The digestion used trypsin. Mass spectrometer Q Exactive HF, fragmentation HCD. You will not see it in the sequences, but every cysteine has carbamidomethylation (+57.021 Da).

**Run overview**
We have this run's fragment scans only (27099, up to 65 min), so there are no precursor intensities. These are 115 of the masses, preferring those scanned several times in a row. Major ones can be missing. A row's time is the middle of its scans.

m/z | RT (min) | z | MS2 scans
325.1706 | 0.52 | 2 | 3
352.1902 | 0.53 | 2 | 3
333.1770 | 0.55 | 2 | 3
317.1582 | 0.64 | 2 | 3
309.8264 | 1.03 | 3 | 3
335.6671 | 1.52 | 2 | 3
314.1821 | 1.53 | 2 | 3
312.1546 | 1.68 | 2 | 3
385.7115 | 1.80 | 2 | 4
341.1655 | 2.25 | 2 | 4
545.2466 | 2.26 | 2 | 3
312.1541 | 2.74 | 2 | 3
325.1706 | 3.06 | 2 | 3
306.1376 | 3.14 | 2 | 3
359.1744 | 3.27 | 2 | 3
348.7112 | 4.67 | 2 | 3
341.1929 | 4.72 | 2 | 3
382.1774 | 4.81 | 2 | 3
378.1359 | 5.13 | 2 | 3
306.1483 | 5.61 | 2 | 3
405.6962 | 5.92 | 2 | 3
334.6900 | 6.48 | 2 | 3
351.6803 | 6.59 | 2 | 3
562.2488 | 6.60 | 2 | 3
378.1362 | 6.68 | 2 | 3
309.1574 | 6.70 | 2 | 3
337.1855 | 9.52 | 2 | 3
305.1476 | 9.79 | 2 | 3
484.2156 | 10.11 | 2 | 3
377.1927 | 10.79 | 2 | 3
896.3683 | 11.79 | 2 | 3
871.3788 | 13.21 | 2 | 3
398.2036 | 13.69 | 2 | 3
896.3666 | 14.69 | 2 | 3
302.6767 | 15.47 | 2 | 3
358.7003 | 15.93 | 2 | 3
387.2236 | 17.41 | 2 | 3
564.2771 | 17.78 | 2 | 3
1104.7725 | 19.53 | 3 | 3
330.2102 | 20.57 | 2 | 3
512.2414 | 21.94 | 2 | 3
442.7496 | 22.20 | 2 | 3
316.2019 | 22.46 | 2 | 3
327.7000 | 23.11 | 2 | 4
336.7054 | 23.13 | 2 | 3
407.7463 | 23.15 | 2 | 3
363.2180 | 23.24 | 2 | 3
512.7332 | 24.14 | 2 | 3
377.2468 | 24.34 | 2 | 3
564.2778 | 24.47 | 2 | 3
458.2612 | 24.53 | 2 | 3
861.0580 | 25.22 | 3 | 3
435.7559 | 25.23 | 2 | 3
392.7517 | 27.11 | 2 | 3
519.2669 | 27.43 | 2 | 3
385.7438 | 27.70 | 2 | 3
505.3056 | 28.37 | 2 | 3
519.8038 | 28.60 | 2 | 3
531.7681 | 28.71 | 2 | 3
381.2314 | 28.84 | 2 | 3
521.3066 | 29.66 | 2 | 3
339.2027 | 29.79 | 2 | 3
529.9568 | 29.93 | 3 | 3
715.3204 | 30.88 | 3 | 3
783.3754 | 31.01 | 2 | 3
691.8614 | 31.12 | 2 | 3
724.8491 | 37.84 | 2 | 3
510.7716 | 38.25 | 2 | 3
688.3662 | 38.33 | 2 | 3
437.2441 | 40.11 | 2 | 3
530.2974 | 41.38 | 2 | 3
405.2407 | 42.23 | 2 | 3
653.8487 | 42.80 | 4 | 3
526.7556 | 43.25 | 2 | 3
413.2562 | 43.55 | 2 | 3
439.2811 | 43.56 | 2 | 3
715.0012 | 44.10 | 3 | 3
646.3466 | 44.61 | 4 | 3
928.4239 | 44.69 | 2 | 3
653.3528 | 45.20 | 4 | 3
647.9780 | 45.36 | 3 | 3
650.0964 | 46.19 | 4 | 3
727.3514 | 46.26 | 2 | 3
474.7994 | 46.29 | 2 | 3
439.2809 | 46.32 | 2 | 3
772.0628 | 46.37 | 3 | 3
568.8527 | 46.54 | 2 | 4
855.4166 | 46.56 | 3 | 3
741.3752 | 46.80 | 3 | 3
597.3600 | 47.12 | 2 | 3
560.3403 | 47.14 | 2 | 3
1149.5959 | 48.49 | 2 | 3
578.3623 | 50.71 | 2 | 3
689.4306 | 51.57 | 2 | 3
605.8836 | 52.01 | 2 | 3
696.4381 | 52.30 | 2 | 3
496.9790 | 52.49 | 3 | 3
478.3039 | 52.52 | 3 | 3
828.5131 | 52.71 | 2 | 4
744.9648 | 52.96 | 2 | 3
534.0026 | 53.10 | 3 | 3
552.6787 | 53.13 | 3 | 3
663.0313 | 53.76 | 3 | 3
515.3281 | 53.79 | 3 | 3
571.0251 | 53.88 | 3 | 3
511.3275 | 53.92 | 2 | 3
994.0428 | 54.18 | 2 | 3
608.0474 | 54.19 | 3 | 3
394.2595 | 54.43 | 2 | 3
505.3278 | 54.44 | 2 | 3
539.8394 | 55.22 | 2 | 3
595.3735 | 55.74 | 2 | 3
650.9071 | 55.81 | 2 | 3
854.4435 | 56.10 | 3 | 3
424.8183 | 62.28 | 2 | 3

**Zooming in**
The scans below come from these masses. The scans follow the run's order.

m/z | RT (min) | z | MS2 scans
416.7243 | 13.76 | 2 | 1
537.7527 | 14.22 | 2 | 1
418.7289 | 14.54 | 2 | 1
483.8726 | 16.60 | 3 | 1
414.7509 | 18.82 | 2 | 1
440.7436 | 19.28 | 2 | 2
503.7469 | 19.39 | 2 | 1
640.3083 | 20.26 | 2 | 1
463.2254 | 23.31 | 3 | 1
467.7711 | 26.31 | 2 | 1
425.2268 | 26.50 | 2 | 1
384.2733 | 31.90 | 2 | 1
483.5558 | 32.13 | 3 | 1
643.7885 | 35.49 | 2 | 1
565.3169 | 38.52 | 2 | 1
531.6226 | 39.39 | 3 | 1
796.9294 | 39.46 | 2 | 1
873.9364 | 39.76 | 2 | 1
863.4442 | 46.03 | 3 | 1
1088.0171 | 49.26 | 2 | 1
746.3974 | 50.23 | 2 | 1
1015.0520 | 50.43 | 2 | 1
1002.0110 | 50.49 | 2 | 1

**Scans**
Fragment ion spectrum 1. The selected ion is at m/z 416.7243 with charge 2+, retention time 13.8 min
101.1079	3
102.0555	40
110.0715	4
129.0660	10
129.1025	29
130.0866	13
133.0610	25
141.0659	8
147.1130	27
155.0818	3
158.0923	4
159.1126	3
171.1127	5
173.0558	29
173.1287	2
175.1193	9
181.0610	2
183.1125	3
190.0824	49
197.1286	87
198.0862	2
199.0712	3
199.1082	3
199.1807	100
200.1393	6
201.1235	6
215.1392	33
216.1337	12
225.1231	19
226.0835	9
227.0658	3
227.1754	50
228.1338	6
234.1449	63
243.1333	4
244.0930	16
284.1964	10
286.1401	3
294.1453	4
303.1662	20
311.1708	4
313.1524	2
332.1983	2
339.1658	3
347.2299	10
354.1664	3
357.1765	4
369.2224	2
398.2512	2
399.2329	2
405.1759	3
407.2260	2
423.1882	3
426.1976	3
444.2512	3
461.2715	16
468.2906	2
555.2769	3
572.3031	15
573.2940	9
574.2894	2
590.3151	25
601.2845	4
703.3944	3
Proposed peptide: ELENISK
Reliability: near certain
Fragment matches:
ion	m/z
y2	234.1449
a1	102.0555
a2	215.1392
y1-H2O	129.1025
y1	147.1130
y5	590.3151
b2-H2O	225.1231
y4	461.2715
y5-H2O	572.3031
y1-NH3	130.0866
y2-H2O	216.1337
y3	347.2299
y5-NH3	573.2940
b2	243.1333
internal LEN	357.1765
b3-H2O	354.1664
internal LEN-H2O	339.1658
y6	703.3944
Imm-K	101.1079

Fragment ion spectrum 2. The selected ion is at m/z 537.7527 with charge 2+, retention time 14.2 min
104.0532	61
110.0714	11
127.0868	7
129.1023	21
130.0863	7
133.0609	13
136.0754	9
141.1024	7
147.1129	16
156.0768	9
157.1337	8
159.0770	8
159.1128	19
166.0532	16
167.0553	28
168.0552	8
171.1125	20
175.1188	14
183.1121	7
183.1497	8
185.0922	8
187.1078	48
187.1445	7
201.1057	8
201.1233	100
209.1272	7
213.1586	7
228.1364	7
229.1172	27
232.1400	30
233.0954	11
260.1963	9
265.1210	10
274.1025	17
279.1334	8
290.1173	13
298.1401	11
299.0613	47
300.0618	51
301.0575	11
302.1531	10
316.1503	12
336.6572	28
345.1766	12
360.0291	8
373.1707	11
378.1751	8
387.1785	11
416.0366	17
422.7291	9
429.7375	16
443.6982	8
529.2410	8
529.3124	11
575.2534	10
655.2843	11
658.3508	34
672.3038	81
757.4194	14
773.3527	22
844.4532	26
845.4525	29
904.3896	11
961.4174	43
Proposed peptide: IGMTPNNDGR
Reliability: near certain
Fragment matches:
ion	m/z
y6	672.3038
Imm-M	104.0532
y9	961.4174
y2	232.1400
y6(2+)	336.6572
y7	773.3527
b2	171.1125
y1	175.1188
internal GMT	290.1173
y6-NH3	655.2843
y8	904.3896
y7(2+)	387.1785
b3	302.1531
y5	575.2534
y8-H2O(2+)	443.6982
parent-NH3(2+)	529.2410
y7-H2O(2+)	378.1751

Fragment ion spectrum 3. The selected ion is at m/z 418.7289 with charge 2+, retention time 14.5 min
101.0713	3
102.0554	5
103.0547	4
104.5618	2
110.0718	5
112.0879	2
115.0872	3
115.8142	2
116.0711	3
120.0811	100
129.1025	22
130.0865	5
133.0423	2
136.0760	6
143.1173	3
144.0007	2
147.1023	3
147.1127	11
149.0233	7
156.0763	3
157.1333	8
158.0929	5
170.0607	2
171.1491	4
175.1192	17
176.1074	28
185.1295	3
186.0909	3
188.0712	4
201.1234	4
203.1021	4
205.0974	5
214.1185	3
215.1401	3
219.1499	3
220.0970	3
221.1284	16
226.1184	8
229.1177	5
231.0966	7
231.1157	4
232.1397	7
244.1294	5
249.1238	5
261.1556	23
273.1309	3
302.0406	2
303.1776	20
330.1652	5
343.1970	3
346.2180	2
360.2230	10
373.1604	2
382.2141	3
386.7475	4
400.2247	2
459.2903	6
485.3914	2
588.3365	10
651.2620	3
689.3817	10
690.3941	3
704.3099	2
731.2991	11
Proposed peptide: FTEVVNK
Reliability: near certain
Fragment matches:
ion	m/z
Imm-F	120.0811
y2	261.1556
y1-H2O	129.1025
a2	221.1284
y1	147.1127
y5	588.3365
y3	360.2230
y6	689.3817
internal TE	231.0966
y4	459.2903
internal TEV	330.1652
y1-NH3	130.0865
internal EV	229.1177
Imm-E	102.0554
y2-NH3	244.1294
b2	249.1238
internal EV-CO	201.1234
b2-H2O	231.1157
internal TE-CO	203.1021
y3-NH3	343.1970
internal VN	214.1185

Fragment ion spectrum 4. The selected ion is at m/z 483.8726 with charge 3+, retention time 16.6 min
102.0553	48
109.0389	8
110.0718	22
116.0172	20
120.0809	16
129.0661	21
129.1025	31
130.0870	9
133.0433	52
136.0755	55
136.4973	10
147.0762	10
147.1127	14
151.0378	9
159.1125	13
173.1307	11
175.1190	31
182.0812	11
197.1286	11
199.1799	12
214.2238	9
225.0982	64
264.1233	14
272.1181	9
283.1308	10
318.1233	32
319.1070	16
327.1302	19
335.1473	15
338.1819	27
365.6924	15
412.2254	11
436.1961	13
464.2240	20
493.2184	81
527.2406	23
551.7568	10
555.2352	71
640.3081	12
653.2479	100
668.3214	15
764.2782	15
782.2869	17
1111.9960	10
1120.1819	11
Proposed peptide: SHLGCLECGTCR
Reliability: near certain
Fragment matches:
ion	m/z
y5	653.2479
y4	493.2184
b5	555.2352
b2	225.0982
Imm-C(cam)	133.0433
Imm-E	102.0553
y2-NH3	318.1233
y1	175.1190
b3	338.1819
a5	527.2406
Imm-H	110.0718
y5(2+)	327.1302
y6	782.2869
internal CGT	319.1070
y2	335.1473
y6-H2O	764.2782
b6	668.3214
y3	436.1961

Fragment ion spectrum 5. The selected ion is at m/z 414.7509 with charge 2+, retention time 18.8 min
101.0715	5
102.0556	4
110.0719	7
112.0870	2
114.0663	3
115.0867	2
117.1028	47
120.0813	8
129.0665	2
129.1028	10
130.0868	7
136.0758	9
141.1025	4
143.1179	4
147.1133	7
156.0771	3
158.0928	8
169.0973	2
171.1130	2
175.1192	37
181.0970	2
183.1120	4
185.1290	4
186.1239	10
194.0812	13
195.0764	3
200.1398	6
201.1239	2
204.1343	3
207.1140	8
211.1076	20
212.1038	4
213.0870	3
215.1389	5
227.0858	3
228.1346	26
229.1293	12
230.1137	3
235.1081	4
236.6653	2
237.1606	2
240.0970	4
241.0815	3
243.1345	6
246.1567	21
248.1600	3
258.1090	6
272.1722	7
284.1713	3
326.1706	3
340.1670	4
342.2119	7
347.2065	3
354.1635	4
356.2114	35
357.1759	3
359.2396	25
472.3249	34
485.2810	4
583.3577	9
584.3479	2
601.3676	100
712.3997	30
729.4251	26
Proposed peptide: VQEILAR
Reliability: near certain
Fragment matches:
ion	m/z
y5	601.3676
y1	175.1192
y6-H2O(2+)	356.2114
y4	472.3249
y6-NH3	712.3997
y6	729.4251
b2	228.1346
y3	359.2396
y2	246.1567
b2-NH3	211.1076
y2-NH3	229.1293
y5-H2O	583.3577
y1-NH3	158.0928
y3-NH3	342.2119
a2	200.1398
internal QE	258.1090
internal EI	243.1345
Imm-Q	101.0715
internal EI-CO	215.1389
Imm-E	102.0556
internal LA	185.1290
internal QE-H2O	240.0970
b3	357.1759
internal QE-CO	230.1137
Imm-R-NH3	112.0870
y4(2+)	236.6653

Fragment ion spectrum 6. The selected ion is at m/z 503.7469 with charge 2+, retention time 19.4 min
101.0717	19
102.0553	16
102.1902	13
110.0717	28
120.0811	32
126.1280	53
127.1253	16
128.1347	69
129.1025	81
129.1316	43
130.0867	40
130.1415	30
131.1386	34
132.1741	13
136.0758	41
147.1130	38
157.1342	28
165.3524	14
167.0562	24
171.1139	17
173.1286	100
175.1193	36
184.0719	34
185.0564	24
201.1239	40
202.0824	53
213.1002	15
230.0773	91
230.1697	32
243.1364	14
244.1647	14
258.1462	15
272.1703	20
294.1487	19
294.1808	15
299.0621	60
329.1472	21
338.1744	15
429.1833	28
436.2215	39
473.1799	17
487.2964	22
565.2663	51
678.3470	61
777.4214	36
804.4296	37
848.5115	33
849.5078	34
Proposed peptide: NDVIEGTMK
Reliability: near certain
Fragment matches:
ion	m/z
b2	230.0773
y1-H2O	129.1025
y6	678.3470
a2	202.0824
y5	565.2663
y1-NH3	130.0867
y4	436.2215
y1	147.1130
y7	777.4214
b3	329.1472
Imm-E	102.0553

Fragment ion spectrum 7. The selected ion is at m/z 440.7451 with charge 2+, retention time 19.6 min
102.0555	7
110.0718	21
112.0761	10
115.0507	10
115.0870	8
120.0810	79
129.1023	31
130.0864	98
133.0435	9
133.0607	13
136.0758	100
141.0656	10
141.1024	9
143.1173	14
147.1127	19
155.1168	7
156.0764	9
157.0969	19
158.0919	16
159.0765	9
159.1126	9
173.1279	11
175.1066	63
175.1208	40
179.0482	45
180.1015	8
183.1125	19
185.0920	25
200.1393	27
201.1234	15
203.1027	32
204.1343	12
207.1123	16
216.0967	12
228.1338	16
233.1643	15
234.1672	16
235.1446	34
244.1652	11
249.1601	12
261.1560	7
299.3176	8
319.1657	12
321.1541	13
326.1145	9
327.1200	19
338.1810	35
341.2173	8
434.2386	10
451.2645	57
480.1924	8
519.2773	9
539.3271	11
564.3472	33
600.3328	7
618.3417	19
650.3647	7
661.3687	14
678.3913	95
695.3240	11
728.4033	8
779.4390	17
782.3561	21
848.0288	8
Proposed peptide: TTNIIYR
Reliability: very likely
Fragment matches:
ion	m/z
Imm-Y	136.0758
y5	678.3913
a2	175.1066
y3	451.2645
y1	175.1208
y2	338.1810
y4	564.3472
b2	203.1027
b2-H2O	185.0920
y6	779.4390
y1-NH3	158.0919
y5-NH3	661.3687
y2-NH3	321.1541
y3-NH3	434.2386
internal NII	341.2173

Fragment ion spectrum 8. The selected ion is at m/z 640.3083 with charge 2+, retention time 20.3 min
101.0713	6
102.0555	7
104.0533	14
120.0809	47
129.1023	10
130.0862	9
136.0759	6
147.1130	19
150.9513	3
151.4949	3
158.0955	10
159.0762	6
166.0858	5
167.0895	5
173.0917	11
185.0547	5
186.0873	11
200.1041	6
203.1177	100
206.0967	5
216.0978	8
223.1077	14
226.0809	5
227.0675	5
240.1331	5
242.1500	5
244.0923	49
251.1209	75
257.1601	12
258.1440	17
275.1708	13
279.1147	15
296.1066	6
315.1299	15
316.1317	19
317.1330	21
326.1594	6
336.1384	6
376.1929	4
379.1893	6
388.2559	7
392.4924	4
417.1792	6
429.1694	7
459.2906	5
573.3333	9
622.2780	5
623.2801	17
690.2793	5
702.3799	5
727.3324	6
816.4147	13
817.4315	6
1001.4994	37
Proposed peptide: FMGQNENAIQK
Reliability: near certain
Fragment matches:
ion	m/z
a2	251.1209
internal NE	244.0923
Imm-F	120.0809
y9	1001.4994
y1	147.1130
y2-NH3	258.1440
internal ENA	315.1299
b2	279.1147
Imm-M	104.0533
y7	816.4147
y2	275.1708
y2-H2O	257.1601
internal GQ	186.0873
y1-H2O	129.1023
y5	573.3333
y1-NH3	130.0862
internal NE-CO	216.0978
internal GQNE	429.1694
y3	388.2559
Imm-E	102.0555
Imm-Q	101.0713
b3	336.1384
y6	702.3799
internal IQ	242.1500
y4	459.2906
internal NE-H2O	226.0809

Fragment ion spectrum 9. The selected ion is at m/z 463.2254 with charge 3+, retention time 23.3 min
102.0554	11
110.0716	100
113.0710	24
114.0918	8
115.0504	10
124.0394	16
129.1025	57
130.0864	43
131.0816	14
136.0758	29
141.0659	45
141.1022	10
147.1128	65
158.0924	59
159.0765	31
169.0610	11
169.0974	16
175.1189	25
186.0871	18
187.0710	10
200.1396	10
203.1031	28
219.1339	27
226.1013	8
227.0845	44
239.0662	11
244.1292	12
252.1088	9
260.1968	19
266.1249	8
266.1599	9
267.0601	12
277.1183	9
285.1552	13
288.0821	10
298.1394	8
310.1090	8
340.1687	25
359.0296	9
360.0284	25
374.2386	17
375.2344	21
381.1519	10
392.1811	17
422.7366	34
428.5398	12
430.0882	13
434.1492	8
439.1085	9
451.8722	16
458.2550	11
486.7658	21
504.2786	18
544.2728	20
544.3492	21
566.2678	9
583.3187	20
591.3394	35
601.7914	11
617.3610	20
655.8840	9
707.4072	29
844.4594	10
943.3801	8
Proposed peptide: NADDGAHYGINIK
Reliability: near certain
Fragment matches:
ion	m/z
Imm-H	110.0716
y1	147.1128
a2	158.0924
y1-H2O	129.1025
y1-NH3	130.0864
y7(2+)	422.7366
y6	707.4072
Imm-Y	136.0758
y9(2+)	486.7658
y5	544.3492
y10(2+)	544.2728
y2	260.1968
b2	186.0871
y3	374.2386
internal GIN	285.1552
y11(2+)	601.7914
b2-NH3	169.0610
y8(2+)	458.2550
y7	844.4594
internal DDG	288.0821
internal DGAH	381.1519
internal GAH	266.1249

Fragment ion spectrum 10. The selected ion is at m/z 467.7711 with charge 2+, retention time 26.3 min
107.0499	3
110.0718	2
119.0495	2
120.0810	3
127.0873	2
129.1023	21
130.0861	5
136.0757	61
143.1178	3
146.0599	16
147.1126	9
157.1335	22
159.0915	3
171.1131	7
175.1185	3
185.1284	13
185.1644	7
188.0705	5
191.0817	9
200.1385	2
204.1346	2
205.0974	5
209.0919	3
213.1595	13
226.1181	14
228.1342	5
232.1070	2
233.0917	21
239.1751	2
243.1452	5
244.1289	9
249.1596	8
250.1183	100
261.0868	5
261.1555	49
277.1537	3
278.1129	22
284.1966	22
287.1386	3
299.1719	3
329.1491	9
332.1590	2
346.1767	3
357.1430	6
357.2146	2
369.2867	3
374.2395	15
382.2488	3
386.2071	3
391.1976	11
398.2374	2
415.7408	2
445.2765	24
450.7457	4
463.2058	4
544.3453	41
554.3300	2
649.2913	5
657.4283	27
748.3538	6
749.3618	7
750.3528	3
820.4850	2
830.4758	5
Proposed peptide: NYIVAINK
Reliability: near certain
Fragment matches:
ion	m/z
a2	250.1183
Imm-Y	136.0757
y2	261.1555
y5	544.3453
y6	657.4283
y4	445.2765
internal IVA	284.1966
internal AI-CO	157.1335
b2	278.1129
y1-H2O	129.1023
y3	374.2395
internal IV	213.1595
internal AI	185.1284
b3	391.1976
y2-NH3	244.1289
y1	147.1126
internal YI-CO	249.1596
internal IV-CO	185.1644
internal VA	171.1131
y1-NH3	130.0861
internal IN	228.1342
b2-NH3	261.0868
y2-H2O	243.1452
internal YI	277.1537
internal AIN	299.1719
internal VA-CO	143.1178
internal VAIN	398.2374
y3-NH3	357.2146
internal IN-CO	200.1385
y7	820.4850

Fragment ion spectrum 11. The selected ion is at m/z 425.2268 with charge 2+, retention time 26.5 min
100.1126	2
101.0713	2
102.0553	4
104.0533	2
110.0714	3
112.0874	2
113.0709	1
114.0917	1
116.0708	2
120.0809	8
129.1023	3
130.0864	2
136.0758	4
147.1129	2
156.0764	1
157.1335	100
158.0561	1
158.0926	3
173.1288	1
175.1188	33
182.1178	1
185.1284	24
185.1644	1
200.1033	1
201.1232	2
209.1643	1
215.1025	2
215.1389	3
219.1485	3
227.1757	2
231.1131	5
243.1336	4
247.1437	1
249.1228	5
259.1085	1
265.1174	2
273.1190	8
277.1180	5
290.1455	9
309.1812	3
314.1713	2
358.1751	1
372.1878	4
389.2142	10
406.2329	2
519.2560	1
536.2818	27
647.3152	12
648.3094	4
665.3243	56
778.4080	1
Proposed peptide: AIEFVDR
Reliability: near certain
Fragment matches:
ion	m/z
a2	157.1335
y5	665.3243
y1	175.1188
y4	536.2818
b2	185.1284
y5-H2O	647.3152
y3	389.2142
y2	290.1455
Imm-F	120.0809
y2-NH3	273.1190
internal EF-CO	249.1228
internal EF	277.1180
Imm-E	102.0553
internal IE	243.1336
y3-NH3	372.1878
internal IE-CO	215.1389
y1-NH3	158.0926
internal FV-CO	219.1485
internal VD	215.1025
Imm-R-NH3	112.0874
b3	314.1713
internal EF-H2O	259.1085
internal FV	247.1437
y4-NH3	519.2560
y6	778.4080

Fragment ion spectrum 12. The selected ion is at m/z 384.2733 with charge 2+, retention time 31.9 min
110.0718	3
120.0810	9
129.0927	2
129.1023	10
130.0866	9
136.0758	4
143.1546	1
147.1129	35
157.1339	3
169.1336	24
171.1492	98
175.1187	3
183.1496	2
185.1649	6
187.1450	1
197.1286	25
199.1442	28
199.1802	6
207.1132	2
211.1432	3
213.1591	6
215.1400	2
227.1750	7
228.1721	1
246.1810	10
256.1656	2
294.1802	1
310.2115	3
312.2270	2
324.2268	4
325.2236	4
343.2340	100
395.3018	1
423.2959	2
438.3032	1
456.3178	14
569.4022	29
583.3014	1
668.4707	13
Proposed peptide: VVLLPVK
Reliability: near certain
Fragment matches:
ion	m/z
y3	343.2340
a2	171.1492
y1	147.1129
y5	569.4022
b2	199.1442
internal PV	197.1286
internal PV-CO	169.1336
y4	456.3178
y6	668.4707
y1-H2O	129.1023
y2	246.1810
y1-NH3	130.0866
internal LL	227.1750
internal LL-CO	199.1802
internal VL	213.1591
internal VL-CO	185.1649
y3-H2O	325.2236
internal LLP	324.2268
internal LP	211.1432
internal LPV	310.2115
b3	312.2270
internal VLLP	423.2959
internal LP-CO	183.1496
y2-H2O	228.1721

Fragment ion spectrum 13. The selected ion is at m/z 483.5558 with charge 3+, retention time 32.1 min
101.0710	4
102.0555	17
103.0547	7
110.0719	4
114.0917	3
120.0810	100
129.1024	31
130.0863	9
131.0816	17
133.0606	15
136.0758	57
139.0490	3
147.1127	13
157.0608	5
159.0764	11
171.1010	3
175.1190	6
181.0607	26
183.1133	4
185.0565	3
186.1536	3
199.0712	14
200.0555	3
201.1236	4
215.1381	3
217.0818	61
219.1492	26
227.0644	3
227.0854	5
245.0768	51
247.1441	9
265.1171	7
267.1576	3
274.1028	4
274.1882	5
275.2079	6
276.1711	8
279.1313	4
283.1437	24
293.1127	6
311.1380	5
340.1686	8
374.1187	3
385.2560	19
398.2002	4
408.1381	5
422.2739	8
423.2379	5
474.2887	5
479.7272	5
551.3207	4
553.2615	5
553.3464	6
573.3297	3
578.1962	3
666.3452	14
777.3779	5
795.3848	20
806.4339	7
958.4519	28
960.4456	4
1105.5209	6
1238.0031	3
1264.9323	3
Proposed peptide: DEVFYEDEFKK
Reliability: near certain
Fragment matches:
ion	m/z
Imm-F	120.0810
a2	217.0818
Imm-Y	136.0758
b2	245.0768
y1-H2O	129.1024
y7	958.4519
internal VF-CO	219.1492
internal FY-CO	283.1437
y6	795.3848
Imm-E	102.0555
y5	666.3452
y1	147.1127
internal VF	247.1441
y1-NH3	130.0863
internal FK	276.1711
y3	422.2739
internal YE-CO	265.1171
internal YE	293.1127
y2	275.2079
y8	1105.5209
y6-H2O	777.3779
y7(2+)	479.7272
internal FY	311.1380
internal YED	408.1381
y8(2+)	553.2615
y6(2+)	398.2002
y4	551.3207
y4-H2O(2+)	267.1576
internal EDE	374.1187
b2-H2O	227.0644

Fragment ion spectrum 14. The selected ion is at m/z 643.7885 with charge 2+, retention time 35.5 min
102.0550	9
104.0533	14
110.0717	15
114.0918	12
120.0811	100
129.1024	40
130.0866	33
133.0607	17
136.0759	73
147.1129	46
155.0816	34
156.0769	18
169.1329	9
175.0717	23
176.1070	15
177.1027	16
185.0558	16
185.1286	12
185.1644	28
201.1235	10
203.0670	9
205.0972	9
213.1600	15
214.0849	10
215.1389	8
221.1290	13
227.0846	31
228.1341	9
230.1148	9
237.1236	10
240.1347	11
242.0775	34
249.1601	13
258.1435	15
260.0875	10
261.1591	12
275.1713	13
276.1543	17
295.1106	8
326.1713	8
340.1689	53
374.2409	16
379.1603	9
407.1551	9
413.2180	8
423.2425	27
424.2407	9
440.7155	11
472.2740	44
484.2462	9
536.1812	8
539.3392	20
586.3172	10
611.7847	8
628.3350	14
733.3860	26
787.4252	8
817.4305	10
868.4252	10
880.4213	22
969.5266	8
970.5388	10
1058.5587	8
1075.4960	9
Proposed peptide: DSGFM[Oxidation]FNPVEK
Reliability: near certain
Fragment matches:
ion	m/z
Imm-F	120.0811
y1	147.1129
y4	472.2740
y1-H2O	129.1024
b3-H2O	242.0775
y1-NH3	130.0866
y6	733.3860
a2	175.0717
y7	880.4213
y2	276.1543
b2-H2O	185.0558
y2-H2O	258.1435
Imm-M	104.0533
y7(2+)	440.7155
y5	586.3172
b3	260.0875
b2	203.0670
a4	379.1603
Imm-E	102.0550
b4	407.1551
b5-H2O	536.1812
internal PVE	326.1713
parent-CH4SO(2+)	611.7847

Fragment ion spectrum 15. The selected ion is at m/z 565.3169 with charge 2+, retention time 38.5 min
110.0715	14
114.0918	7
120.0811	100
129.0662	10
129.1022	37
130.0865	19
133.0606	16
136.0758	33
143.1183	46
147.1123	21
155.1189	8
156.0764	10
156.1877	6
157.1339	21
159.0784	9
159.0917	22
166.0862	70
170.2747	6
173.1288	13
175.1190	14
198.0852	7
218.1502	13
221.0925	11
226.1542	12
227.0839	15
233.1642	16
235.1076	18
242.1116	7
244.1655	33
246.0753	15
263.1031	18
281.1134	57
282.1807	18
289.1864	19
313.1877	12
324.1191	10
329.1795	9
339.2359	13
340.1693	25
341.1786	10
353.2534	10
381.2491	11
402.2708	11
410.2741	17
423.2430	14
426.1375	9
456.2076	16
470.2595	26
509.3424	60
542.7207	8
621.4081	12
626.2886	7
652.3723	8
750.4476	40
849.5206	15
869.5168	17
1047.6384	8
Proposed peptide: KPIAVPSGVDF
Reliability: near certain
Fragment matches:
ion	m/z
Imm-F	120.0811
y1	166.0862
b5	509.3424
y2	281.1134
b8	750.4476
y2-H2O	263.1031
internal PIA	282.1807
b4	410.2741
internal PSGVD	456.2076
b9	849.5206
b3	339.2359
b2	226.1542
internal PIAV	381.2491
internal VPSG	341.1786
internal PSG	242.1116

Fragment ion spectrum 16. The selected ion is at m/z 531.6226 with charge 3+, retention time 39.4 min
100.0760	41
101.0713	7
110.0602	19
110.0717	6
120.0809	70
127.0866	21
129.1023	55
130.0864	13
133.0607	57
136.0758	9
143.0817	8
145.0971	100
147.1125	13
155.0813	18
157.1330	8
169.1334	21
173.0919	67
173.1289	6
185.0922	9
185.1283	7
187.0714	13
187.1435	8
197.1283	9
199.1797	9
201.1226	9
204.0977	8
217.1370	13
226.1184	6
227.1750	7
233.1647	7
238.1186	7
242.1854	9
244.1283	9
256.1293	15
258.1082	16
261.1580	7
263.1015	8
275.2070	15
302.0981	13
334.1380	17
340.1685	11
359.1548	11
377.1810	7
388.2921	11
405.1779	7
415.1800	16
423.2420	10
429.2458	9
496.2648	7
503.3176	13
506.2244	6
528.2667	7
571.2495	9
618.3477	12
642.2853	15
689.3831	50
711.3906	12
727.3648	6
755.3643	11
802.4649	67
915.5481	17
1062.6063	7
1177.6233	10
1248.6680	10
Proposed peptide: ATTAADFIIADDLKK
Reliability: near certain
Fragment matches:
ion	m/z
a2	145.0971
Imm-F	120.0809
b2	173.0919
y7	802.4649
y1-H2O	129.1023
y6	689.3831
b2-H2O	155.0813
y8	915.5481
internal ADF	334.1380
internal IADD	415.1800
internal AAD	258.1082
b3-H2O	256.1293
y2	275.2070
y1	147.1125
internal AD	187.0714
y1-NH3	130.0864
internal ADD	302.0981
y4	503.3176
y5	618.3477
y3	388.2921
internal TAAD	359.1548
y11	1248.6680
internal II-CO	199.1797
internal LK	242.1854
internal TAA	244.1283
internal DF	263.1015
internal IA-CO	157.1330
internal AA	143.0817
internal AADF	405.1779
internal FI-CO	233.1647
internal II	227.1750
internal IA	185.1283
internal FI	261.1580
y9	1062.6063
internal TAA-H2O	226.1184

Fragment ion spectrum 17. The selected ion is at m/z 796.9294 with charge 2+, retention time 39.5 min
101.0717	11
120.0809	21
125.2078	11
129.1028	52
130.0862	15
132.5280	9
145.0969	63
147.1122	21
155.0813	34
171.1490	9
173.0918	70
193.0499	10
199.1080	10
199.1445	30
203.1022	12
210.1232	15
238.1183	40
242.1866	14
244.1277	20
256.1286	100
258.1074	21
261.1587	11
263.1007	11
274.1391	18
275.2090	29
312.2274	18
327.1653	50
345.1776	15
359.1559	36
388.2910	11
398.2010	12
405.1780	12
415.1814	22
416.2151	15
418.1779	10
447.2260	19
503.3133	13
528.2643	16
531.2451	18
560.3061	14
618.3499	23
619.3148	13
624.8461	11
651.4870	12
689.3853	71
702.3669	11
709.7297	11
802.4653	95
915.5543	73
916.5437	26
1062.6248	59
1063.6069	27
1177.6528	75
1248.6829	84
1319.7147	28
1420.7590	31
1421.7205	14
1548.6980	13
The same neutral mass as scan 16, in a different charge state and at about the same time. The peaks in common include scan 16's y3, y4, y5, y6, y7, y8, y9 and y11.
Proposed peptide: ATTAADFIIADDLKK
Reliability: near certain
Fragment matches:
ion	m/z
b3-H2O	256.1286
y7	802.4653
y11	1248.6829
y10	1177.6528
y8	915.5543
y6	689.3853
b2	173.0918
a2	145.0969
y9	1062.6248
y1-H2O	129.1028
b4-H2O	327.1653
internal TAAD	359.1559
b2-H2O	155.0813
y13	1420.7590
y2	275.2090
y12	1319.7147
y5	618.3499
internal IADD	415.1814
internal AAD	258.1074
y1	147.1122
Imm-F	120.0809
internal TAA	244.1277
internal ADFI	447.2260
b3	274.1391
b6	531.2451
b5	416.2151
b4	345.1776
y1-NH3	130.0862
internal LK	242.1866
y4	503.3133
internal AADF	405.1780
internal TT	203.1022
b5-H2O	398.2010
y13-NH3(2+)	702.3669
y3	388.2910
y11(2+)	624.8461
internal FI	261.1587
internal DF	263.1007

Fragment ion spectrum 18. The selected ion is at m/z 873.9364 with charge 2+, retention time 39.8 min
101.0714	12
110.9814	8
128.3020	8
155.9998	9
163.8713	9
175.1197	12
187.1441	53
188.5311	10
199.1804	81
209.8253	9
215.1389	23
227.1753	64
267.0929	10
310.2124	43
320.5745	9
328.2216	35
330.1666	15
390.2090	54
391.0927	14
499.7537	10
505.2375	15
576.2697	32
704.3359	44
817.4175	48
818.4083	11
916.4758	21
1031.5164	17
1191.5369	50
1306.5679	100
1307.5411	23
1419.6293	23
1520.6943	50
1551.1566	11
Proposed peptide: LITIDCDVIQADGGTR
Reliability: near certain
Fragment matches:
ion	m/z
y12	1306.5679
a2	199.1804
b2	227.1753
y4	390.2090
internal IT-CO	187.1441
y11	1191.5369
y14	1520.6943
y8	817.4175
y7	704.3359
b3-H2O	310.2124
b3	328.2216
y6	576.2697
y13	1419.6293
internal IT	215.1389
y9	916.4758
y10	1031.5164
y5	505.2375
internal TID	330.1666
internal DCD	391.0927
y1	175.1197
Imm-Q	101.0714

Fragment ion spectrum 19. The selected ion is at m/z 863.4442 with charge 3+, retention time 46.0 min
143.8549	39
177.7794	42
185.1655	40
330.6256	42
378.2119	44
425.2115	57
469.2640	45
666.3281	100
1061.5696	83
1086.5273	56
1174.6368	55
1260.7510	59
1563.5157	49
Proposed peptide: IAHTNPNTLVIVDNTFATPYMQK
Reliability: toss-up
Fragment matches:
ion	m/z
y5	666.3281
b10	1061.5696
b8(2+)	425.2115
y9	1086.5273
b11	1174.6368

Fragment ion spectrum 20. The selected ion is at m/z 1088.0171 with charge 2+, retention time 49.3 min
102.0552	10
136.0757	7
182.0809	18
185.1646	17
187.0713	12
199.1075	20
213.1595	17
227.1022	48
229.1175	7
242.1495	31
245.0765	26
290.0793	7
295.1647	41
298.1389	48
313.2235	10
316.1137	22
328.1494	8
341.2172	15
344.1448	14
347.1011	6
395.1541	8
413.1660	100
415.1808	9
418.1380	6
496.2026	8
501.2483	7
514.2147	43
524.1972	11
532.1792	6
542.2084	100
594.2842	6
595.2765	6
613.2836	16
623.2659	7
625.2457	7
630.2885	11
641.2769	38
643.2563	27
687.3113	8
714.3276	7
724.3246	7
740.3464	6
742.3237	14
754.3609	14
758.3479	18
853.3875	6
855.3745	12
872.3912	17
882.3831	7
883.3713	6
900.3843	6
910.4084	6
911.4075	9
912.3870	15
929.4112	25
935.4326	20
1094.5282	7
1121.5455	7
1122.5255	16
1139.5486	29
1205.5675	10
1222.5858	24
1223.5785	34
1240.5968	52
Proposed peptide: AGIVCEGANGPITPEADEVLY
Reliability: near certain
Fragment matches:
ion	m/z
internal PEADE	542.2084
internal PEAD	413.1660
b13	1240.5968
internal PEA	298.1389
y2	295.1647
internal PEADEV	641.2769
b13-NH3	1223.5785
b3	242.1495
b12	1139.5486
b10	929.4112
b13-H2O	1222.5858
internal EAD	316.1137
y8	935.4326
y1	182.0809
b8	758.3479
b9	872.3912
b12-NH3	1122.5255
b4	341.2172
b10-NH3	912.3870
internal DEV	344.1448
b6	630.2885
Imm-E	102.0552
a4	313.2235
internal ADEV	415.1808
b10-H2O	911.4075
internal TPE	328.1494
b7	687.3113
b12-H2O	1121.5455
Imm-Y	136.0757
b5	501.2483
internal CEG	347.1011
internal CEGA	418.1380

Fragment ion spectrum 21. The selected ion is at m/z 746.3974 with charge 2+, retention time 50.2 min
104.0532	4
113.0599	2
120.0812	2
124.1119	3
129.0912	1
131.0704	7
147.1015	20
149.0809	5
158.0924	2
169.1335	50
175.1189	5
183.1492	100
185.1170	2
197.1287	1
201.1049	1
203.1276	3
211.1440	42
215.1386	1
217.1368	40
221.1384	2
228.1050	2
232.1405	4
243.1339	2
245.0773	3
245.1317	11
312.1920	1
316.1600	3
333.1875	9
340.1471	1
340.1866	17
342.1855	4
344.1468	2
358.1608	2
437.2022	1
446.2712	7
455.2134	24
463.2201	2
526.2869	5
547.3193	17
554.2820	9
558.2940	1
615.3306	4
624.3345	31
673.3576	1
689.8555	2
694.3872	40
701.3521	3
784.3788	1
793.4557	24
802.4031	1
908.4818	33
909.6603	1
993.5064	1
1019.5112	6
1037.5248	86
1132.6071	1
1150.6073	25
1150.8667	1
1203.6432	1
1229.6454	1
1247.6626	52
Proposed peptide: LMPIEDVFTITGR
Reliability: near certain
Fragment matches:
ion	m/z
internal PI-CO	183.1492
y9	1037.5248
y11	1247.6626
internal PI	211.1440
a2	217.1368
y6	694.3872
y8	908.4818
y11(2+)	624.3345
y10	1150.6073
internal PIED	455.2134
y7	793.4557
y5	547.3193
internal PIE	340.1866
b2	245.1317
y3	333.1875
internal PIEDV	554.2820
y4	446.2712
y9-H2O	1019.5112
y1	175.1189
Imm-M	104.0532
y2	232.1405
b3	342.1855
y11-H2O(2+)	615.3306
y3-NH3	316.1600
internal ED	245.0773
internal PIEDVF	701.3521
Imm-F	120.0812
internal IED	358.1608
internal IE	243.1339
y12(2+)	689.8555
y1-NH3	158.0924
internal DVFT	463.2201
internal EDV	344.1468
y11-H2O	1229.6454
internal TI	215.1386
internal IED-H2O	340.1471
y10-H2O	1132.6071
internal TI-H2O	197.1287

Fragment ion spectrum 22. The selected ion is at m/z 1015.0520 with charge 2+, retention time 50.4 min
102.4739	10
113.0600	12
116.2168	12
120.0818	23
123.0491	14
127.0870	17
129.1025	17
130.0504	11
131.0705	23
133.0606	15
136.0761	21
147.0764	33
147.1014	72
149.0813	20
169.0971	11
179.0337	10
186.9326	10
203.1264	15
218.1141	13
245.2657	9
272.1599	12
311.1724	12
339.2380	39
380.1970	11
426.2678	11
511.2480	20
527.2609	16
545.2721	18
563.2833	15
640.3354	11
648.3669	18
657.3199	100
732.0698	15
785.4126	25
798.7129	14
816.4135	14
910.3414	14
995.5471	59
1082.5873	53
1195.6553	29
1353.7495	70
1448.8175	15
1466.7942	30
Proposed peptide: SAIGSFLGTLSPLKPGDLGAQ
Reliability: near certain
Fragment matches:
ion	m/z
y7	657.3199
y14	1353.7495
y10	995.5471
y11	1082.5873
internal PLK	339.2380
y1	147.0764
y15	1466.7942
y12	1195.6553
y8	785.4126
Imm-F	120.0818
internal PGDLGA	511.2480
b6-H2O	545.2721
y15-H2O	1448.8175
b6	563.2833
b9-H2O	816.4135
y2	218.1141
b4-H2O	311.1724
b3	272.1599
y1-NH3	130.0504
internal SPLK	426.2678

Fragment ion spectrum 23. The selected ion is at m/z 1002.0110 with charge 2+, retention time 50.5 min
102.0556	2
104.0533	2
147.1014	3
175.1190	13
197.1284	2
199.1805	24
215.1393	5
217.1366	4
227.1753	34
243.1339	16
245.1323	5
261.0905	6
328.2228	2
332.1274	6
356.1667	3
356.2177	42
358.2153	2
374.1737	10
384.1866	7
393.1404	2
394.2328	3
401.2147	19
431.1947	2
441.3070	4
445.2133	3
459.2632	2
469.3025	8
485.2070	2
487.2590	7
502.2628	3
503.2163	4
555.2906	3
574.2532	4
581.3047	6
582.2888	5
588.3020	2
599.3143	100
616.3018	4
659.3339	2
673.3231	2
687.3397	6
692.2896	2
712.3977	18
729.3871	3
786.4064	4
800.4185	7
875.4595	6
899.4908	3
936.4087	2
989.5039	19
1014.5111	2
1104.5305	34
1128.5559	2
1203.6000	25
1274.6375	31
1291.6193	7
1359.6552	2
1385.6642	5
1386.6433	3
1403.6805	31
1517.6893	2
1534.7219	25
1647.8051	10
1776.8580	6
Proposed peptide: ILELMEAVDNYIPTPER
Reliability: near certain
Fragment matches:
ion	m/z
y5	599.3143
b3	356.2177
b2	227.1753
y9	1104.5305
y12	1403.6805
y11	1274.6375
y10	1203.6000
y13	1534.7219
a2	199.1805
y8	989.5039
y3	401.2147
y6	712.3977
internal LE	243.1339
y1	175.1190
internal ELM	374.1737
y14	1647.8051
b4	469.3025
b11	1291.6193
internal LELM	487.2590
y3-NH3	384.1866
b7	800.4185
y7	875.4595
internal MEA	332.1274
internal ME	261.0905
y5-H2O	581.3047
y15	1776.8580
y5-NH3	582.2888
internal LM	245.1323
internal LE-CO	215.1393
y12-H2O	1385.6642
internal LM-CO	217.1366
internal ELME	503.2163
a4	441.3070
y4	502.2628
internal LMEA	445.2133
y12-NH3	1386.6433
b8	899.4908
b6	729.3871
internal ELM-H2O	356.1667
b9	1014.5111
Imm-M	104.0533
internal DNY	393.1404
Imm-E	102.0556
internal MEAV	431.1947
b10	1128.5559
a3	328.2228
y13-NH3	1517.6893

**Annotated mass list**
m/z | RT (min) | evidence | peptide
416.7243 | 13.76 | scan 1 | ELENISK
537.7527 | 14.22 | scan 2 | IGMTPNNDGR
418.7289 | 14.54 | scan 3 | FTEVVNK
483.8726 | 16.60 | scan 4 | SHLGCLECGTCR
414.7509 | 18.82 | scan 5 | VQEILAR
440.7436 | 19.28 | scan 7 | TTNIIYR
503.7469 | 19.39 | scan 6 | NDVIEGTMK
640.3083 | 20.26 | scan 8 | FMGQNENAIQK
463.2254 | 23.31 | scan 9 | NADDGAHYGINIK
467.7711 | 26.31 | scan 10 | NYIVAINK
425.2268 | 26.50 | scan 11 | AIEFVDR
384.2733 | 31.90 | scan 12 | VVLLPVK
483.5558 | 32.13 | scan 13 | DEVFYEDEFKK
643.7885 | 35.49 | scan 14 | DSGFM[Oxidation]FNPVEK
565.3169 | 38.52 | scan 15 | KPIAVPSGVDF
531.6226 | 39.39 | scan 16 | ATTAADFIIADDLKK
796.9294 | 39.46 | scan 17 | ATTAADFIIADDLKK
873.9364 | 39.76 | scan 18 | LITIDCDVIQADGGTR
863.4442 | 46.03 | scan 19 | IAHTNPNTLVIVDNTFATPYMQK (uncertain)
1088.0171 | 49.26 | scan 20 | AGIVCEGANGPITPEADEVLY
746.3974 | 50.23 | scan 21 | LMPIEDVFTITGR
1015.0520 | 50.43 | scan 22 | SAIGSFLGTLSPLKPGDLGAQ
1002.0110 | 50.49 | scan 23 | ILELMEAVDNYIPTPER